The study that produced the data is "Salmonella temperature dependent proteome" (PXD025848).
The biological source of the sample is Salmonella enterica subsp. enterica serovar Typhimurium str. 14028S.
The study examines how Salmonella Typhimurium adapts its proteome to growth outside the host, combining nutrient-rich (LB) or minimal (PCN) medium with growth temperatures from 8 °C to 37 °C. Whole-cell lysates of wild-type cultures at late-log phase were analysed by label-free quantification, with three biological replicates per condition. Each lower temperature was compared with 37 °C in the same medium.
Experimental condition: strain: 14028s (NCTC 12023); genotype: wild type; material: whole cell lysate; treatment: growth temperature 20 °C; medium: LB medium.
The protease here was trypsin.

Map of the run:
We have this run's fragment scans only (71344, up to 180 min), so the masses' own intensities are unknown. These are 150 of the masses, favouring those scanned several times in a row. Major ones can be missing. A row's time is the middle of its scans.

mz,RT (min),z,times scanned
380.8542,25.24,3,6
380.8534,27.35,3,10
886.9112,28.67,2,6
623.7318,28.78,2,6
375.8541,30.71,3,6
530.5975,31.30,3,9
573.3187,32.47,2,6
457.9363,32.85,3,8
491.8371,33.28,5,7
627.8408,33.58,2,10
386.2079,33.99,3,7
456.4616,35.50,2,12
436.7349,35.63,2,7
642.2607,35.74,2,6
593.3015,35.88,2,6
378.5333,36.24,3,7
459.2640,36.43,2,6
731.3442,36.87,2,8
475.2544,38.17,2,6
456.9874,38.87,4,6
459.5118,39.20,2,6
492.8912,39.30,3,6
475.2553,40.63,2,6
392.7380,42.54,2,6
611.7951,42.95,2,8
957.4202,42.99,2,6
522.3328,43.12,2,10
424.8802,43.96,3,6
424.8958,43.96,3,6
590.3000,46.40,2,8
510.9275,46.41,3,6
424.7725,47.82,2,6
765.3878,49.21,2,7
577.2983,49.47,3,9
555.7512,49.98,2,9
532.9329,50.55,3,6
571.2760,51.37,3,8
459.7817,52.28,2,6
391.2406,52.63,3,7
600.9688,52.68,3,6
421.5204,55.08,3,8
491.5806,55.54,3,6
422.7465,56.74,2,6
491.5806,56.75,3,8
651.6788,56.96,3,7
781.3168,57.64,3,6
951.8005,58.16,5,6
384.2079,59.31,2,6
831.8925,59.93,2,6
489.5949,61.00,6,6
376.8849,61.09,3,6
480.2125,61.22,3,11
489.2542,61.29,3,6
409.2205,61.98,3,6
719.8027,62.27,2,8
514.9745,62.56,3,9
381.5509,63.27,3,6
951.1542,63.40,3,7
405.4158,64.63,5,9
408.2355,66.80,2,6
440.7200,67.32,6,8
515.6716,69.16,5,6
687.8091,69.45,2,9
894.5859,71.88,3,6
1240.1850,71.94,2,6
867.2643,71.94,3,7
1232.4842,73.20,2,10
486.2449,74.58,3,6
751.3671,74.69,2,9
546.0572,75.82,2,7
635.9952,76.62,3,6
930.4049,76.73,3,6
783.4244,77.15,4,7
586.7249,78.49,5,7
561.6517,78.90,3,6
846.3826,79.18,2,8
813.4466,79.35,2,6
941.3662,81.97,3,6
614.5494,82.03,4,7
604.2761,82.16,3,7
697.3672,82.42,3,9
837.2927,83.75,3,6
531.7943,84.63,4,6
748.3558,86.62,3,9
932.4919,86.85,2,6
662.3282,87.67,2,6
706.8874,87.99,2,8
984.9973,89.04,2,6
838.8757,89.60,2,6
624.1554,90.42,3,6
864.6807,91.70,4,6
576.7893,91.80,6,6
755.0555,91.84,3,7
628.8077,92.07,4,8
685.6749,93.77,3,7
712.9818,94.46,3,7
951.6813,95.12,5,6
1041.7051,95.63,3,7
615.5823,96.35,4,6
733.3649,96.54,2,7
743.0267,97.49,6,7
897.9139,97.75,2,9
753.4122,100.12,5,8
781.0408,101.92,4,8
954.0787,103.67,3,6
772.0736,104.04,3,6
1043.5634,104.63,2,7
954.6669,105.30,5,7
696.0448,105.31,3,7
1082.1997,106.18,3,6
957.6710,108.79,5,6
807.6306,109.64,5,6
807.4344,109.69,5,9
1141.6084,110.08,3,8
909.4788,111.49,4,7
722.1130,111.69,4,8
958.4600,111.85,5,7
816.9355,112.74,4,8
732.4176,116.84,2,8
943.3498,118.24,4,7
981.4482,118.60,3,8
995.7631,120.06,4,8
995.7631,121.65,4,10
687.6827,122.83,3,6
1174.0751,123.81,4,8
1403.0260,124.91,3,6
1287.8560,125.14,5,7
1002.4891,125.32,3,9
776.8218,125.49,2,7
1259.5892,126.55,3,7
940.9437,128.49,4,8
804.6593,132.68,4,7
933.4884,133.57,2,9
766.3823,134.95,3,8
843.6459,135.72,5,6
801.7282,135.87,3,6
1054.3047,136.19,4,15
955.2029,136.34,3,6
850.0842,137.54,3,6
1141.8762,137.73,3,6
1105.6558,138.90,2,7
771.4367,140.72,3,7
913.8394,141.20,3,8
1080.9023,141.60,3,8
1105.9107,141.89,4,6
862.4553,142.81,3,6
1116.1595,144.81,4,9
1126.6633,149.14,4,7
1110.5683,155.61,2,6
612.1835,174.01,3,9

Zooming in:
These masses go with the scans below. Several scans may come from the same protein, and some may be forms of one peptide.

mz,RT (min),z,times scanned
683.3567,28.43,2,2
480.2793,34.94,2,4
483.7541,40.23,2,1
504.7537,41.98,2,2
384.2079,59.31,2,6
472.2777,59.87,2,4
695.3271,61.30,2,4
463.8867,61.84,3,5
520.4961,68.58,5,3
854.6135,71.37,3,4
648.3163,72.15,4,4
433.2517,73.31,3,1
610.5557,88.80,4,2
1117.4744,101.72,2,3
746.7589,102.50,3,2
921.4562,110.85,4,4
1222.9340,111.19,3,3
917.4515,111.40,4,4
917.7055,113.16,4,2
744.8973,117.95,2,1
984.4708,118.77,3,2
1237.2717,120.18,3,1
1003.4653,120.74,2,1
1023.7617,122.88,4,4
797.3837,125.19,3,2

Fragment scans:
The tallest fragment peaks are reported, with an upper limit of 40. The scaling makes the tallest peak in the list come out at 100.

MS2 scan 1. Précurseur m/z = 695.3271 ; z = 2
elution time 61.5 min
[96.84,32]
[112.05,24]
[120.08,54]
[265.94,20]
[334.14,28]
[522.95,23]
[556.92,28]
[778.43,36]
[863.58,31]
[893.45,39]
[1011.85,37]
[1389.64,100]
Interpretation: FADYDEARFQK (fairly high, 90%)
Matched peaks: 120.08: immonium F | 334.14: b3 | 778.43: y6 | 893.45: y7 | 1389.64: precursor

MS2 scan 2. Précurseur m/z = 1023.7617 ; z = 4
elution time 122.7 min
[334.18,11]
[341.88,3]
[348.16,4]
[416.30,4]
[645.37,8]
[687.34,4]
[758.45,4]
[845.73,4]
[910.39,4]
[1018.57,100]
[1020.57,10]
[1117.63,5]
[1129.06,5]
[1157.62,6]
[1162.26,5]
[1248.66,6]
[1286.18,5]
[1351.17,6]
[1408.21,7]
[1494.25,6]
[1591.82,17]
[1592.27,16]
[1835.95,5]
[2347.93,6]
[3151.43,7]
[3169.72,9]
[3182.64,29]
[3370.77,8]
Interpretation: YVAFEGGGEPVTALMGNHVQVVSGDLSEMVPYLGGDKIR (low, 60%)
Matched peaks: 334.18: b3 | 348.16: internal AFE | 416.30: y3 | 645.37: y6 | 758.45: y7 | 910.39: b9 | 1018.57: y9 | 1117.63: y10 | 1248.66: y11 | 1351.17: y25²⁺ | 1591.82: y30²⁺ | 3182.64: y30

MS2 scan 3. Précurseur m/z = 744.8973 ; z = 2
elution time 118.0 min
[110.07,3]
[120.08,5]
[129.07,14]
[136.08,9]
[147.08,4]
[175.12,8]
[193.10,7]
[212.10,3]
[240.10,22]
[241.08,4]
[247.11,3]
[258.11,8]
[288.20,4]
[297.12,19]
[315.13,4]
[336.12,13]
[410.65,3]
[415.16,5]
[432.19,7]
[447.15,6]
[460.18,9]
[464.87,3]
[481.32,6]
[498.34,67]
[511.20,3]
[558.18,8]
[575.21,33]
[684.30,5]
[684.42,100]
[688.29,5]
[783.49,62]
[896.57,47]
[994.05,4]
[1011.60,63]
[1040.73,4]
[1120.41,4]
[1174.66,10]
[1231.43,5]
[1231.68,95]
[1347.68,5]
Interpretation: EQGYDLVWPIIR (high, 99%)
Matched peaks: 136.08: immonium Y | 175.12: y1 | 240.10: b2-H2O | 241.08: b2-NH3 | 258.11: b2 | 288.20: y2 | 297.12: b3-H2O | 315.13: b3 | 336.12: internal GYD | 460.18: b4-H2O | 481.32: y4-NH3 | 498.34: y4 | 575.21: b5-H2O | 684.42: y5 | 688.29: b6-H2O | 783.49: y6 | 896.57: y7 | 1011.60: y8 | 1174.66: y9 | 1231.68: y10

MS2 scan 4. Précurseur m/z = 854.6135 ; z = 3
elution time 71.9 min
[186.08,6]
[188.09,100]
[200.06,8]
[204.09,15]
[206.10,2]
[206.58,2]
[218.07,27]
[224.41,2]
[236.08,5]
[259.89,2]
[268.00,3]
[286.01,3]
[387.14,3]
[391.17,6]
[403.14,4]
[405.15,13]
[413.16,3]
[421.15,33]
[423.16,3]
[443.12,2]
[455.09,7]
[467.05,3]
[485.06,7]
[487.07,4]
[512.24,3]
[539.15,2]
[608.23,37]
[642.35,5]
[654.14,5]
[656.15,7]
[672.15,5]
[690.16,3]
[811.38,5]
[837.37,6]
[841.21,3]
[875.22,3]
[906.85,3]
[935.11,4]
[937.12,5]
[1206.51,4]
Interpretation: none found

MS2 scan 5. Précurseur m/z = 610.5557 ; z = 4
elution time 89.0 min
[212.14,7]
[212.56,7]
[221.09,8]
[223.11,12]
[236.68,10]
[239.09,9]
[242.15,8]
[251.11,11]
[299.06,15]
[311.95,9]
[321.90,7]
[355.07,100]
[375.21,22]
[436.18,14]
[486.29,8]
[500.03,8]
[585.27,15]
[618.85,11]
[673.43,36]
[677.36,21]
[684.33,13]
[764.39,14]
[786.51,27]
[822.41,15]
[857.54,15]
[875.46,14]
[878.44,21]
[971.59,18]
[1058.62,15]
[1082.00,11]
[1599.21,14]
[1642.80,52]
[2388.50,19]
Interpretation: INDNQVIDGAESRYFDKVPMK (fairly high, 90%)
Matched peaks: 375.21: y3 | 585.27: b5 | 684.33: b6 | 764.39: y13²⁺ | 878.44: y15²⁺ | 1642.80: y14

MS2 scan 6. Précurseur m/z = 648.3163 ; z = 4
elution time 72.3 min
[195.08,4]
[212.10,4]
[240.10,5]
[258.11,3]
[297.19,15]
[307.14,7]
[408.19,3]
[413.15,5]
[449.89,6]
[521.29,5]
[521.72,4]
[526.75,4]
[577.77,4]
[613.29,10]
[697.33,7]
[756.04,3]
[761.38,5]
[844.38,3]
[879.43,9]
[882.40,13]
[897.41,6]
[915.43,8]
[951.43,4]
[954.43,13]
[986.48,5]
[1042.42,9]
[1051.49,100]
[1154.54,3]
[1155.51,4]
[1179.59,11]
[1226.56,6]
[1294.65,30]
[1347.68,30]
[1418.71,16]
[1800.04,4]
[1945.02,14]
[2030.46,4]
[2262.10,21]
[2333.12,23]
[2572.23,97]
Interpretation: QEAPSRTEC[Carbamidomethyl]IAPAKPGGGFDLTC[Carbamidomethyl]K (fairly high, 90%)
Matched peaks: 212.10: internal PGG | 240.10: b2-H2O | 258.11: b2 | 297.19: internal PAK | 307.14: y2 | 408.19: y3 | 449.89: y13³⁺ | 521.72: b9-NH3²⁺ | 577.77: b10-H2O²⁺ | 613.29: b11-H2O²⁺ | 697.33: b13-H2O²⁺ | 761.38: b14-H2O²⁺ | 882.40: b8-NH3 | 897.41: y8 | 954.43: y9 | 1042.42: b9-NH3 | 1051.49: y10 | 1155.51: b10-NH3 | 1179.59: y11 | 1347.68: y13 | 1418.71: y14 | 2262.10: y21 | 2333.12: y22

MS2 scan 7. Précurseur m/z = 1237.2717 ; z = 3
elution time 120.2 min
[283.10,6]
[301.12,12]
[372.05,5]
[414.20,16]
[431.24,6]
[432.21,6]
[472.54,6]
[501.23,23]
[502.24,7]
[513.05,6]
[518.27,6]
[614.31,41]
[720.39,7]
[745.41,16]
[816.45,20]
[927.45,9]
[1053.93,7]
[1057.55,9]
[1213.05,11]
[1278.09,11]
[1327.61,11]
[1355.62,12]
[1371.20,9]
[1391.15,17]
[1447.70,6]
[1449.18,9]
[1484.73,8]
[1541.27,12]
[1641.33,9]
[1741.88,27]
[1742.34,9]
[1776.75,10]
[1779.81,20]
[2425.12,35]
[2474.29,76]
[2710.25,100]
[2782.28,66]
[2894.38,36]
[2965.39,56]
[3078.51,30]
Interpretation: no reliable match

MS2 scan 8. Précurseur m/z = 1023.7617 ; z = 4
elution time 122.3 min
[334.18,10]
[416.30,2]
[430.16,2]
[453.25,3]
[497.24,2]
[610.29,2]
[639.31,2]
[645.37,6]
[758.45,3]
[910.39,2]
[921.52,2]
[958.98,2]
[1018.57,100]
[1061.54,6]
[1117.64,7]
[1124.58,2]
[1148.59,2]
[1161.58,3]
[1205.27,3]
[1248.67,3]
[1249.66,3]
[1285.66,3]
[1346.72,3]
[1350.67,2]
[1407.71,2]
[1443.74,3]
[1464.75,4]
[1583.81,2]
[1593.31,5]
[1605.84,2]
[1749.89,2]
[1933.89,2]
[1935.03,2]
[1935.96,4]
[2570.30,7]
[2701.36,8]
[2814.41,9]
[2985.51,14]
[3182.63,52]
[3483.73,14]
Interpretation: YVAFEGGGEPVTALMGNHVQVVSGDLSEMVPYLGGDKIR (fairly high, 90%)
Matched peaks: 334.18: b3 | 416.30: y3 | 610.29: b5 | 645.37: y6 | 758.45: y7 | 910.39: b9 | 921.52: y8 | 1018.57: y9 | 1061.54: y30³⁺ | 1117.64: y10 | 1161.58: y34³⁺ | 1248.67: y11 | 1285.66: y24²⁺ | 1407.71: y26²⁺ | 1464.75: y13 | 1749.89: y16 | 1935.96: y18 | 2570.30: y24 | 2701.36: y25 | 2814.41: y26 | 3182.63: y30

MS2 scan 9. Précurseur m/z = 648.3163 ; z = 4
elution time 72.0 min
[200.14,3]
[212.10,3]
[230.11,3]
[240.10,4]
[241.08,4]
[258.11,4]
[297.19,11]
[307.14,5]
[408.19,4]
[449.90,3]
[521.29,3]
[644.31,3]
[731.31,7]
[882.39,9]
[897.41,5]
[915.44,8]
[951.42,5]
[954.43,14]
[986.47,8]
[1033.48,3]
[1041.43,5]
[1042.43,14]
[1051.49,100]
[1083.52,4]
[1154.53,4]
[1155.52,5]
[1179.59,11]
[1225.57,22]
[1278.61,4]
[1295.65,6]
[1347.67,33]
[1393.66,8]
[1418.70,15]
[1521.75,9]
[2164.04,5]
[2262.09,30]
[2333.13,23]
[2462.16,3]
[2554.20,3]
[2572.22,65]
The same precursor as scan 6 and at about the same time. Recurring here: scan 6's y9, y10, y11, y13, y13³⁺, y14, y21 and y22.
Interpretation: QEAPSRTEC[Carbamidomethyl]IAPAKPGGGFDLTC[Carbamidomethyl]K (fairly high, 90%)
Matched peaks: 200.14: internal AK | 212.10: internal PGG | 230.11: a2 | 240.10: b2-H2O | 241.08: b2-NH3 | 258.11: b2 | 297.19: internal PAK | 307.14: y2 | 408.19: y3 | 449.90: y13³⁺ | 731.31: internal PSRTEC[Carbamidomethyl] | 882.39: b8-NH3 | 897.41: y8 | 954.43: y9 | 1033.48: y10-H2O | 1041.43: b9-H2O | 1042.43: b9-NH3 | 1051.49: y10 | 1083.52: b21-NH3²⁺ | 1154.53: b10-H2O | 1155.52: b10-NH3 | 1179.59: y11 | 1225.57: b11-H2O | 1347.67: y13 | 1393.66: b13-H2O | 1418.70: y14 | 1521.75: b14-H2O | 2262.09: y21 | 2333.13: y22 | 2462.16: y23

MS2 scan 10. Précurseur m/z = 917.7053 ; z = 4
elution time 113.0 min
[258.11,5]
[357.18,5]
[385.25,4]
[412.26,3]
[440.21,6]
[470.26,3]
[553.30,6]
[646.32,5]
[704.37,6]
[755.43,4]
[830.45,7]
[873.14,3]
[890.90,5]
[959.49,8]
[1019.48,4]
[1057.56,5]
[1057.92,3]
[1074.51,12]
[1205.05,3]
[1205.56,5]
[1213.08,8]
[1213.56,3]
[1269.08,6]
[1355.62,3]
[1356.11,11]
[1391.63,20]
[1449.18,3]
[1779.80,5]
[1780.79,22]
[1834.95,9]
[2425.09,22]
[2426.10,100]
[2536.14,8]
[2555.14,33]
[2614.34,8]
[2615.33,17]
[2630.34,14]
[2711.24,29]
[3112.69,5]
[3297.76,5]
Interpretation: TSSLSILAIAGVEPYQEKPGEEYMN[Deamidated]EAQLSHFK (fairly high, 90%)
Matched peaks: 258.11: b3-H2O | 357.18: internal AGVE | 385.25: internal SILA | 646.32: internal PYQEK | 755.43: b8-H2O | 830.45: y7 | 890.90: y15²⁺ | 959.49: y8 | 1019.48: y17²⁺ | 1074.51: y9 | 1205.05: y20-NH3²⁺ | 1205.56: y10 | 1213.56: y20²⁺ | 1269.08: y21-H2O²⁺ | 1356.11: y23²⁺ | 1391.63: y24²⁺ | 1780.79: y15 | 2426.10: y20 | 2555.14: y21 | 2711.24: y23

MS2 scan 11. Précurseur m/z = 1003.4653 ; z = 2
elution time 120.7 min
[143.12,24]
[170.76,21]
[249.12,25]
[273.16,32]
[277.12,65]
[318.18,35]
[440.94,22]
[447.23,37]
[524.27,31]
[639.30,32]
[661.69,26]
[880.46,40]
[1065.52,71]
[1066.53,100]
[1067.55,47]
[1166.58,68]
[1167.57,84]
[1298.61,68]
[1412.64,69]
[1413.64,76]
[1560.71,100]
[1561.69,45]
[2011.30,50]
Interpretation: GLFEFDMTGQQLDDYVK (fairly high, 90%)
Matched peaks: 143.12: a2 | 318.18: b3 | 447.23: b4 | 524.27: y4 | 639.30: y5 | 1065.52: y9 | 1166.58: y10 | 1412.64: y12 | 1413.64: y12 isotope

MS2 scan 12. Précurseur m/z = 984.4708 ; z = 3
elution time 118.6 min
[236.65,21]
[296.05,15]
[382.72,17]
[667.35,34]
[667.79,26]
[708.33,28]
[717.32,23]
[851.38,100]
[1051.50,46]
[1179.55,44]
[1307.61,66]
Interpretation: DLMTAMEKDPNSVVIGAGASIGSQDWMK (low, 60%)
Matched peaks: 851.38: y7 | 1051.50: y9 | 1179.55: y11 | 1307.61: y13

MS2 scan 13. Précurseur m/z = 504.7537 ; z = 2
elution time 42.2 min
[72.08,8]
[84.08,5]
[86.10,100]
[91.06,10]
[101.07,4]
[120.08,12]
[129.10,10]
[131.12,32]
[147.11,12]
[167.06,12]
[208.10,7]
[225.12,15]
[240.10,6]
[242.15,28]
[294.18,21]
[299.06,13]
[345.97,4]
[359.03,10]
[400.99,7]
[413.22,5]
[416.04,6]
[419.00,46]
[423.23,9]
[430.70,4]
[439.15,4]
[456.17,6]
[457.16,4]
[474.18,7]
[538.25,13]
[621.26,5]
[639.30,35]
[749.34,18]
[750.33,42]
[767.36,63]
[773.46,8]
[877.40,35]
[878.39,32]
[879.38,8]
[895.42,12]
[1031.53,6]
Interpretation: LQQTDEFK (high, 99%)
Matched peaks: 84.08: immonium K-NH3 | 86.10: immonium L/I | 101.07: immonium Q | 120.08: immonium F | 129.10: y1-H2O | 147.11: y1 | 225.12: b2-NH3 | 242.15: b2 | 294.18: y2 | 423.23: y3 | 474.18: internal QTDE | 538.25: y4 | 639.30: y5 | 749.34: y6-H2O | 750.33: y6-NH3 | 767.36: y6 | 877.40: y7-H2O | 878.39: y7-NH3 | 895.42: y7

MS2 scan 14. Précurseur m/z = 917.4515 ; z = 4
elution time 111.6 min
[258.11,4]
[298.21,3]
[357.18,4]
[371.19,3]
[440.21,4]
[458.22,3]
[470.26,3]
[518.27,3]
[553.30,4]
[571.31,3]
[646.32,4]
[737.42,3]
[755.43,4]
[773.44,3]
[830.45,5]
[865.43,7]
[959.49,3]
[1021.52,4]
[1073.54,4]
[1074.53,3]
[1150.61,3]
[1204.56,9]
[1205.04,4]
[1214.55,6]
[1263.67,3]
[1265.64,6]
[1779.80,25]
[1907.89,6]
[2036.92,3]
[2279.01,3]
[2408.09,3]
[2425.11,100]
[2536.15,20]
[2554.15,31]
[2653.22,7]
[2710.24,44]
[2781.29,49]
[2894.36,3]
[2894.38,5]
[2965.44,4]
Relative to scan 10, the neutral mass is about 1.02 Da lighter. The peaks in common include that scan's y7 and y8. Moved by the same mass: scan 10's y15 to 1779.80, y20 to 2425.11, y21 to 2554.15, y23 to 2710.24.
Interpretation: TSSLSILAIAGVEPYQEKPGEEYMNEAQLSHFK (fairly high, 90%)
Matched peaks: 258.11: b3-H2O | 298.21: internal ILA | 357.18: internal AGVE | 371.19: b4-H2O | 458.22: b5-H2O | 518.27: y4 | 571.31: b6-H2O | 646.32: internal PYQEK | 755.43: b8-H2O | 773.44: b8 | 830.45: y7 | 959.49: y8 | 1073.54: y9 | 1779.80: y15 | 1907.89: y16 | 2036.92: y17 | 2408.09: y20-NH3 | 2425.11: y20 | 2536.15: y21-H2O | 2554.15: y21 | 2653.22: y22 | 2710.24: y23 | 2781.29: y24 | 2894.36: y25

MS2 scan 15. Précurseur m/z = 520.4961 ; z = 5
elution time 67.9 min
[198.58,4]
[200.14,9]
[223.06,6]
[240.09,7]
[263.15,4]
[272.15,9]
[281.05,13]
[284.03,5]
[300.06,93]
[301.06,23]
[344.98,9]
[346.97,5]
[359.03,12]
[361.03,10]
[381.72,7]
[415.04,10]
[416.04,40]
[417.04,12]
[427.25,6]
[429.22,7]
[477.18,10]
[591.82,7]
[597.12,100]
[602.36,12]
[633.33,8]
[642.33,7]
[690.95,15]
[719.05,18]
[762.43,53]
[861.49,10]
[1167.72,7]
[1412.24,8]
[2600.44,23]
Interpretation: unidentified

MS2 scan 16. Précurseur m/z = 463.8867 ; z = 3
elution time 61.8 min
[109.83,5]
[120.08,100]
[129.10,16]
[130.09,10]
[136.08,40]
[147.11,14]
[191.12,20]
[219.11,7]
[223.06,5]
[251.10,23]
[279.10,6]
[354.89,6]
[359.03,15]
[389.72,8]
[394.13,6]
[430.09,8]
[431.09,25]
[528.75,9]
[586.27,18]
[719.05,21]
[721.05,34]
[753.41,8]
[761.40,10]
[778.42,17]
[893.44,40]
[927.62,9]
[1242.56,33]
Interpretation: FADYDEARFQK (high, 99%)
Matched peaks: 120.08: immonium F | 129.10: y1-H2O | 130.09: y1-NH3 | 136.08: immonium Y | 147.11: y1 | 191.12: a2 | 219.11: b2 | 389.72: y6²⁺ | 394.13: internal DYD | 528.75: y8²⁺ | 586.27: y9²⁺ | 761.40: y6-NH3 | 778.42: y6 | 893.44: y7 | 1242.56: y10

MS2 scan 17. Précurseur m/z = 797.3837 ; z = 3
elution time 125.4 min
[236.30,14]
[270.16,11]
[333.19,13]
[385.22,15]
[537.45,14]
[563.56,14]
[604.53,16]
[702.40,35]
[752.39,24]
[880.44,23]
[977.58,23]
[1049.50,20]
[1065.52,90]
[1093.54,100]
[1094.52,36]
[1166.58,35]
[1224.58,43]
Compared with scan 11, the neutral mass is about 384.21 Da heavier. Recurring here: scan 11's y9 and y10. Shifted by that mass: that scan's b3 to 702.40 (b6 here).
Interpretation: DLRGLFEFDMTGQQLDDYVK (fairly high, 90%)
Matched peaks: 385.22: b3 | 702.40: b6 | 752.39: y6 | 880.44: y7 | 1065.52: y9 | 1093.54: b9 | 1166.58: y10 | 1224.58: b10

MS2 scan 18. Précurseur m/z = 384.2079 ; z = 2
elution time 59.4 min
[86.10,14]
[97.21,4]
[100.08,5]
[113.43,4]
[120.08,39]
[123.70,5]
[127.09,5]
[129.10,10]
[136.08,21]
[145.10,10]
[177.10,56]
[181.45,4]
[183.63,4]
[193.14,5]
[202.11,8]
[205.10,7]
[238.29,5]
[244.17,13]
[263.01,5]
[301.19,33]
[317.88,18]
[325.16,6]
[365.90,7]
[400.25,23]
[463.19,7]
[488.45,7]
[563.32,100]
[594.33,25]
Interpretation: GFYVGPK (high, 99%)
Matched peaks: 120.08: immonium F | 129.10: y1-H2O | 136.08: immonium Y | 177.10: a2 | 205.10: b2 | 244.17: y2 | 301.19: y3 | 400.25: y4 | 563.32: y5

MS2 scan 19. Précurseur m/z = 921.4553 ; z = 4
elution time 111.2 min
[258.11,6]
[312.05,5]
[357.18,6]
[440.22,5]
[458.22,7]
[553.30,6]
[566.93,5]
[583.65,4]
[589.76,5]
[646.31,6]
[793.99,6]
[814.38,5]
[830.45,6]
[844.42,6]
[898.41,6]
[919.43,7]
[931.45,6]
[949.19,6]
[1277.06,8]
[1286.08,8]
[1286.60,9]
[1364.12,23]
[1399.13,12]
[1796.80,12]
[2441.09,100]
Against scan 10, this peptide measures about 15.00 Da heavier. Recurring here: that scan's y7. Moved by the same mass, divided by the ion's charge: scan 10's y15²⁺ to 898.41, y20 to 2441.09, y24²⁺ to 1399.13.
Interpretation: TSSLSILAIAGVEPYQEKPGEEYM[Oxidation]NEAQLSHFK (low, 60%)
Matched peaks: 258.11: b3-H2O | 357.18: internal AGVE | 458.22: b5-H2O | 814.38: y20³⁺ | 830.45: y7 | 898.41: y15²⁺ | 1277.06: y21-NH3²⁺ | 1399.13: y24²⁺ | 2441.09: y20

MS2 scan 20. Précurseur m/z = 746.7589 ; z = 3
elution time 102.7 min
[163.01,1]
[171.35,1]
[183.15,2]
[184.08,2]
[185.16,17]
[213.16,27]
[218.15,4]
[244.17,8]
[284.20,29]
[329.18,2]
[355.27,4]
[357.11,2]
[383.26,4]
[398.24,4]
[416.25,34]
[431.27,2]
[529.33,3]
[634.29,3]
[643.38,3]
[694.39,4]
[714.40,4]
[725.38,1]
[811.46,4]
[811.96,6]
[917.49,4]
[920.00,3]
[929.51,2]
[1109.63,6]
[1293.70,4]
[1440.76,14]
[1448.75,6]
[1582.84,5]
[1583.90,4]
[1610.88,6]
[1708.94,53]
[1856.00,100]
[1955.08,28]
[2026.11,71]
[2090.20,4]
Interpretation: VLAVFSENRLPGQLANIPTAK (high, 99%)
Matched peaks: 185.16: a2 | 213.16: b2 | 218.15: y2 | 284.20: b3 | 355.27: a4 | 383.26: b4 | 398.24: y4-H2O | 416.25: y4 | 529.33: y5 | 643.38: y6 | 714.40: y7 | 811.46: y15²⁺ | 920.00: y17-NH3²⁺ | 1109.63: y11 | 1708.94: y16 | 1856.00: y17 | 1955.08: y18 | 2026.11: y19

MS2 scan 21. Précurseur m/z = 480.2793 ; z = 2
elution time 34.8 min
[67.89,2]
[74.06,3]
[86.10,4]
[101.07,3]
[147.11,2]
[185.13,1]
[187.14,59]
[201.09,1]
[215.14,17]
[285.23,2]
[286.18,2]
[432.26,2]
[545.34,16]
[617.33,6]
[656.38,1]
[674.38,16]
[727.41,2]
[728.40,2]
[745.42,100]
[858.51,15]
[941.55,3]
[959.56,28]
Interpretation: TLAEIREK (high, 99%)
Matched peaks: 74.06: a1 | 86.10: immonium L/I | 147.11: y1 | 185.13: internal LA | 187.14: a2 | 201.09: internal AE | 215.14: b2 | 286.18: b3 | 432.26: y3 | 545.34: y4 | 656.38: y5-H2O | 674.38: y5 | 727.41: y6-H2O | 728.40: y6-NH3 | 745.42: y6 | 858.51: y7 | 959.56: precursor

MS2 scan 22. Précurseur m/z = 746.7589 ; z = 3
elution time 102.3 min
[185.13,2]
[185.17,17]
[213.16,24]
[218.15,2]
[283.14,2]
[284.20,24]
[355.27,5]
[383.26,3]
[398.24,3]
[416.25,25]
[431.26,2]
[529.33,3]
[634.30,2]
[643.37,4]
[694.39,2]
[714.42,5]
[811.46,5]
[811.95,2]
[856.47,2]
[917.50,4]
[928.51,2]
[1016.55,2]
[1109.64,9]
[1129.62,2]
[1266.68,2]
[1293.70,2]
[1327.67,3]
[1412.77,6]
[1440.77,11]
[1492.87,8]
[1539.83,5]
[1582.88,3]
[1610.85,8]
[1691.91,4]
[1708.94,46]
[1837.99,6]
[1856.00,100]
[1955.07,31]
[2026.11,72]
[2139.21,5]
Same precursor as scan 20 and at about the same time. Shared peaks include that scan's y6, y7, y11, y15²⁺, y16, y17, y18 and y19.
Interpretation: VLAVFSENRLPGQLANIPTAK (high, 99%)
Matched peaks: 185.13: internal LA | 185.17: a2 | 213.16: b2 | 218.15: y2 | 283.14: internal PGQ | 284.20: b3 | 355.27: a4 | 383.26: b4 | 398.24: y4-H2O | 416.25: y4 | 431.26: internal LAVF | 529.33: y5 | 643.37: y6 | 714.42: y7 | 811.46: y15²⁺ | 928.51: y17²⁺ | 1016.55: b9 | 1109.64: y11 | 1266.68: b12-NH3 | 1492.87: y14 | 1691.91: b16-H2O | 1708.94: y16 | 1837.99: y17-H2O | 1856.00: y17 | 1955.07: y18 | 2026.11: y19 | 2139.21: y20

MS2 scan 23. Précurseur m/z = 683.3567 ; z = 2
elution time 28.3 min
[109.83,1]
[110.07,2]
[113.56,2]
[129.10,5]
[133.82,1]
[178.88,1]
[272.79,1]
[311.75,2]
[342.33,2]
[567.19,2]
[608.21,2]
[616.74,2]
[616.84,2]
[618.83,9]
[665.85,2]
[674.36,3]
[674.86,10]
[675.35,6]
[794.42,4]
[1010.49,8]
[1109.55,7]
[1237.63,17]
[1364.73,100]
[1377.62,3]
Interpretation: KQVTDYREQAK (medium, 70%)
Matched peaks: 129.10: y1-H2O | 674.36: precursor-H2O²⁺ | 674.86: precursor-NH3²⁺ | 794.42: y6 | 1010.49: y8 | 1109.55: y9 | 1237.63: y10

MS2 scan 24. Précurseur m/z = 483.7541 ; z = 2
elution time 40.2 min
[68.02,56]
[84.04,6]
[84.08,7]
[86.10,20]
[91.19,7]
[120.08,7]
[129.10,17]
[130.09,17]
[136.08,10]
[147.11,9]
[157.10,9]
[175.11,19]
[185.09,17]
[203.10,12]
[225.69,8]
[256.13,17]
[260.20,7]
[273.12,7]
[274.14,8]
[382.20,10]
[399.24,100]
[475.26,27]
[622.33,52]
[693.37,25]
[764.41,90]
Interpretation: TTAAFGTAAR (fairly high, 90%)
Matched peaks: 120.08: immonium F | 175.11: a2 | 185.09: b2-H2O | 203.10: b2 | 256.13: b3-H2O | 274.14: b3 | 475.26: y5 | 622.33: y6 | 693.37: y7 | 764.41: y8

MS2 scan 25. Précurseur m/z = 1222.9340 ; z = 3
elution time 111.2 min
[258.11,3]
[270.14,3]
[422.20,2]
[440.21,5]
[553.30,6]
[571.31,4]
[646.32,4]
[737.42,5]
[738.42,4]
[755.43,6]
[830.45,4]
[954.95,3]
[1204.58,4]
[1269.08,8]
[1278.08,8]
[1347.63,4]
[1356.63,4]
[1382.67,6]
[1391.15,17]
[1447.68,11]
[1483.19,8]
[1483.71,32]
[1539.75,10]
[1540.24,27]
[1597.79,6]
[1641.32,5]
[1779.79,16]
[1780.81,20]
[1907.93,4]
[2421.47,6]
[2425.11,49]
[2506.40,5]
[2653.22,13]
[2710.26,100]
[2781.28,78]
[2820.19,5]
Same neutral mass as scan 14, in a different charge state and at about the same time. The peaks in common include scan 14's y7, y15, y16, y20, y22, y23 and y24.
Interpretation: TSSLSILAIAGVEPYQEKPGEEYMNEAQLSHFK (fairly high, 90%)
Matched peaks: 258.11: b3-H2O | 571.31: b6-H2O | 646.32: internal PYQEK | 755.43: b8-H2O | 830.45: y7 | 1204.58: y10 | 1269.08: y21-NH3²⁺ | 1391.15: y24²⁺ | 1447.68: y25²⁺ | 1483.19: y26²⁺ | 1539.75: y27²⁺ | 1540.24: y27²⁺ isotope | 1779.79: y15 | 1780.81: y15 isotope | 1907.93: y16 | 2425.11: y20 | 2653.22: y22 | 2710.26: y23 | 2781.28: y24

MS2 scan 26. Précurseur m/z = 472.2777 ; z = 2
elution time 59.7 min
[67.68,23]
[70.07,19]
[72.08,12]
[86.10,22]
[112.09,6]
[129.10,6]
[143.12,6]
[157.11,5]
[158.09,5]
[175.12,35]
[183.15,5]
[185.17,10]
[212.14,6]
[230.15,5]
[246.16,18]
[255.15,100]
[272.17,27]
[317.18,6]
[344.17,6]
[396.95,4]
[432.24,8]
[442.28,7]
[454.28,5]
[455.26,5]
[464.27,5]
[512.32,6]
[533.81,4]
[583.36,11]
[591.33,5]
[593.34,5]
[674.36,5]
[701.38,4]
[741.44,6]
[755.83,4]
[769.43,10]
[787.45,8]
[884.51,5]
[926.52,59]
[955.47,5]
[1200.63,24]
Interpretation: RILEAWR (fairly high, 85%)
Matched peaks: 86.10: immonium L/I | 112.09: immonium R-NH3 | 157.11: y1-H2O | 158.09: y1-NH3 | 175.12: y1 | 344.17: y2-NH3 | 432.24: y3 | 512.32: b4 | 583.36: b5 | 674.36: y5 | 741.44: a6 | 769.43: b6 | 787.45: y6

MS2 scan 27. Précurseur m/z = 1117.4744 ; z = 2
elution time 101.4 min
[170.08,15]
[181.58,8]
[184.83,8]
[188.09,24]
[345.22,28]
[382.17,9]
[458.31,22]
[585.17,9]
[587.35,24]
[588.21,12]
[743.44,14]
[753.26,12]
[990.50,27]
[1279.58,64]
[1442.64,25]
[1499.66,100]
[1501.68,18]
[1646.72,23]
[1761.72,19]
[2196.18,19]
Interpretation: VEDEDFGYC[Carbamidomethyl]ESC[Carbamidomethyl]GVEIGIR (high, 99%)
Matched peaks: 345.22: y3 | 458.31: y4 | 587.35: y5 | 588.21: b5 | 743.44: y7 | 990.50: y9 | 1279.58: y11 | 1442.64: y12 | 1499.66: y13 | 1646.72: y14

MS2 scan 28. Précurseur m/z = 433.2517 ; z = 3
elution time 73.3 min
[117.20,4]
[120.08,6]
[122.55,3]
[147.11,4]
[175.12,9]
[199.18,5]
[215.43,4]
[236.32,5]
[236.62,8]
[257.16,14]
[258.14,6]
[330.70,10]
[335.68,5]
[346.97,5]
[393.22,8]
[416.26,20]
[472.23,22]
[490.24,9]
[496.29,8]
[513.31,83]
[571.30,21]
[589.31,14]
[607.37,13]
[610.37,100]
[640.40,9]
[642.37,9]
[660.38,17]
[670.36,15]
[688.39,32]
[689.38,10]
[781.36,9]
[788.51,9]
Interpretation: EGFRVVPPAAVR (high, 99%)
Matched peaks: 120.08: immonium F | 175.12: y1 | 236.62: b4-H2O²⁺ | 257.16: y5²⁺ | 393.22: b7²⁺ | 416.26: y4 | 472.23: b4-H2O | 490.24: b4 | 496.29: y5-NH3 | 513.31: y5 | 571.30: b5-H2O | 589.31: b5 | 610.37: y6 | 660.38: a6 | 670.36: b6-H2O | 688.39: b6

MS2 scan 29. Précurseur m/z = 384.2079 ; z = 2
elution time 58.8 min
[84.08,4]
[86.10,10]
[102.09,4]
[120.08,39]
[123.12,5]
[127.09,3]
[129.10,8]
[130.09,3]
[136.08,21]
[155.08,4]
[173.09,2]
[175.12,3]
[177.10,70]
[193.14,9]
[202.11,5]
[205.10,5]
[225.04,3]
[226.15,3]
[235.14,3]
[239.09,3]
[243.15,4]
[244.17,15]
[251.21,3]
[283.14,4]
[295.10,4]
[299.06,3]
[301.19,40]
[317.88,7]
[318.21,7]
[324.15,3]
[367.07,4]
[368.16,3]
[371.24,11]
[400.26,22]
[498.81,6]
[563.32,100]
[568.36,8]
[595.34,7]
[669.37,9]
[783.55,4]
Same precursor as scan 18. Recurring here: scan 18's b2, y2, y3, y4 and y5.
Interpretation: GFYVGPK (fairly high, 95%)
Matched peaks: 84.08: immonium K-NH3 | 120.08: immonium F | 127.09: internal GP-CO | 129.10: y1-H2O | 130.09: y1-NH3 | 136.08: immonium Y | 155.08: internal GP | 177.10: a2 | 205.10: b2 | 226.15: y2-H2O | 244.17: y2 | 301.19: y3 | 368.16: b3 | 400.26: y4 | 563.32: y5

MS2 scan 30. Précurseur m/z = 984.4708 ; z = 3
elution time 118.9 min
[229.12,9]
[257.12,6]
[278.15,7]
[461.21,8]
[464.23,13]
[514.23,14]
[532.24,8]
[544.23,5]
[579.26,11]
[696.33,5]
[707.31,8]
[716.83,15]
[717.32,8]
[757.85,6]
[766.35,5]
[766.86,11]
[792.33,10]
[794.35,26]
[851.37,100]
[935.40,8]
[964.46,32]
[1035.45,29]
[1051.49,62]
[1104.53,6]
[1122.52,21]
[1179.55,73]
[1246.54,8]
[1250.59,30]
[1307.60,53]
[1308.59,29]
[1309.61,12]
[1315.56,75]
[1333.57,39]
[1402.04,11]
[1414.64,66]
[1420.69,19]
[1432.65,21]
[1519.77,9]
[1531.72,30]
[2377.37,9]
Interpretation: DLMTAMEKDPNSVVIGAGASIGSQDWMK (high, 99%)
Matched peaks: 229.12: b2 | 257.12: internal GAGA | 278.15: y2 | 461.21: b4 | 464.23: y3 | 514.23: b5-H2O | 532.24: b5 | 579.26: y4 | 707.31: y5 | 716.83: b13²⁺ | 757.85: b14-NH3²⁺ | 766.35: b14²⁺ | 792.33: b7 | 794.35: y6 | 851.37: y7 | 964.46: y8 | 1035.45: b9 | 1051.49: y9 | 1104.53: y10-H2O | 1122.52: y10 | 1179.55: y11 | 1246.54: b11 | 1250.59: y12 | 1307.60: y13 | 1315.56: b12-H2O | 1333.57: b12 | 1414.64: b13-H2O | 1420.69: y14 | 1432.65: b13 | 1519.77: y15 | 1531.72: b14

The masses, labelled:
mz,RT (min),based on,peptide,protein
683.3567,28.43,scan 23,KQVTDYREQAK (uncertain),"Tricarboxylic transport (A0A0F6B5I6), if the peptide is right"
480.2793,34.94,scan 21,TLAEIREK,dksA
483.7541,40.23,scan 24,TTAAFGTAAR,btuR
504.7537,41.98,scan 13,LQQTDEFK,Tricarboxylic transport (A0A0F6B5I6)
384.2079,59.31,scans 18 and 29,GFYVGPK,Tricarboxylic transport (A0A0F6B5I6)
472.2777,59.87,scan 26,RILEAWR,dksA
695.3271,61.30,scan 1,FADYDEARFQK,dapD
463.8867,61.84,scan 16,FADYDEARFQK,dapD
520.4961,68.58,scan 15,no label,-
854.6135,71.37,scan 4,no label,-
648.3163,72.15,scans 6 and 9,QEAPSRTEC[Carbamidomethyl]IAPAKPGGGFDLTC[Carbamidomethyl]K,Tricarboxylic transport (A0A0F6B5I6)
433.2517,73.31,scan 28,EGFRVVPPAAVR,dapD
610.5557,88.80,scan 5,INDNQVIDGAESRYFDKVPMK,dapD
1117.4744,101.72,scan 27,VEDEDFGYC[Carbamidomethyl]ESC[Carbamidomethyl]GVEIGIR,dksA
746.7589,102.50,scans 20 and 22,VLAVFSENRLPGQLANIPTAK,Tricarboxylic transport (A0A0F6B5I6)
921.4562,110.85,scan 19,TSSLSILAIAGVEPYQEKPGEEYM[Oxidation]NEAQLSHFK (uncertain),"dksA, if the peptide is right"
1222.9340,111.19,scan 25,TSSLSILAIAGVEPYQEKPGEEYMNEAQLSHFK,dksA
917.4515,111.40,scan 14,TSSLSILAIAGVEPYQEKPGEEYMNEAQLSHFK,dksA
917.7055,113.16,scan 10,TSSLSILAIAGVEPYQEKPGEEYMN[Deamidated]EAQLSHFK,dksA
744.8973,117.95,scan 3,EQGYDLVWPIIR,Tricarboxylic transport (A0A0F6B5I6)
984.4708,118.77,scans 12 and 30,DLMTAMEKDPNSVVIGAGASIGSQDWMK,Tricarboxylic transport (A0A0F6B5I6)
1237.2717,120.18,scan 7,no label,-
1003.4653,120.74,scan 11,GLFEFDMTGQQLDDYVK,Tricarboxylic transport (A0A0F6B5I6)
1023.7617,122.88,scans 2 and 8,YVAFEGGGEPVTALMGNHVQVVSGDLSEMVPYLGGDKIR,Tricarboxylic transport (A0A0F6B5I6)
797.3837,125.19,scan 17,DLRGLFEFDMTGQQLDDYVK,Tricarboxylic transport (A0A0F6B5I6)

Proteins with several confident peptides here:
- Scans 1, 5, 16 and 28: 3 peptides of 2,3,4,5-tetrahydropyridine-2,6-dicarboxylate N-succinyltransferase (dapD, Q8ZRP4). These scans cover residues 69-112 of its 274 residues.
- Scans 3, 6, 8, 9, 11, 13, 17, 18, 20, 22, 29 and 30: 9 peptides of Tricarboxylic transport (STM14_3361, A0A0F6B5I6). These scans cover residues 23-46, 140-167, 184-262, 278-285 and 289-308 of its 325 residues. Scans 2, 12 and 23 may belong here too.
- Scans 10, 14, 21, 25, 26 and 27: 4 peptides of RNA polymerase-binding transcription factor DksA (dksA, P0A1G5). These scans cover residues 9-48, 106-124 and 140-147 of its 151 residues. Scan 19 may belong here too.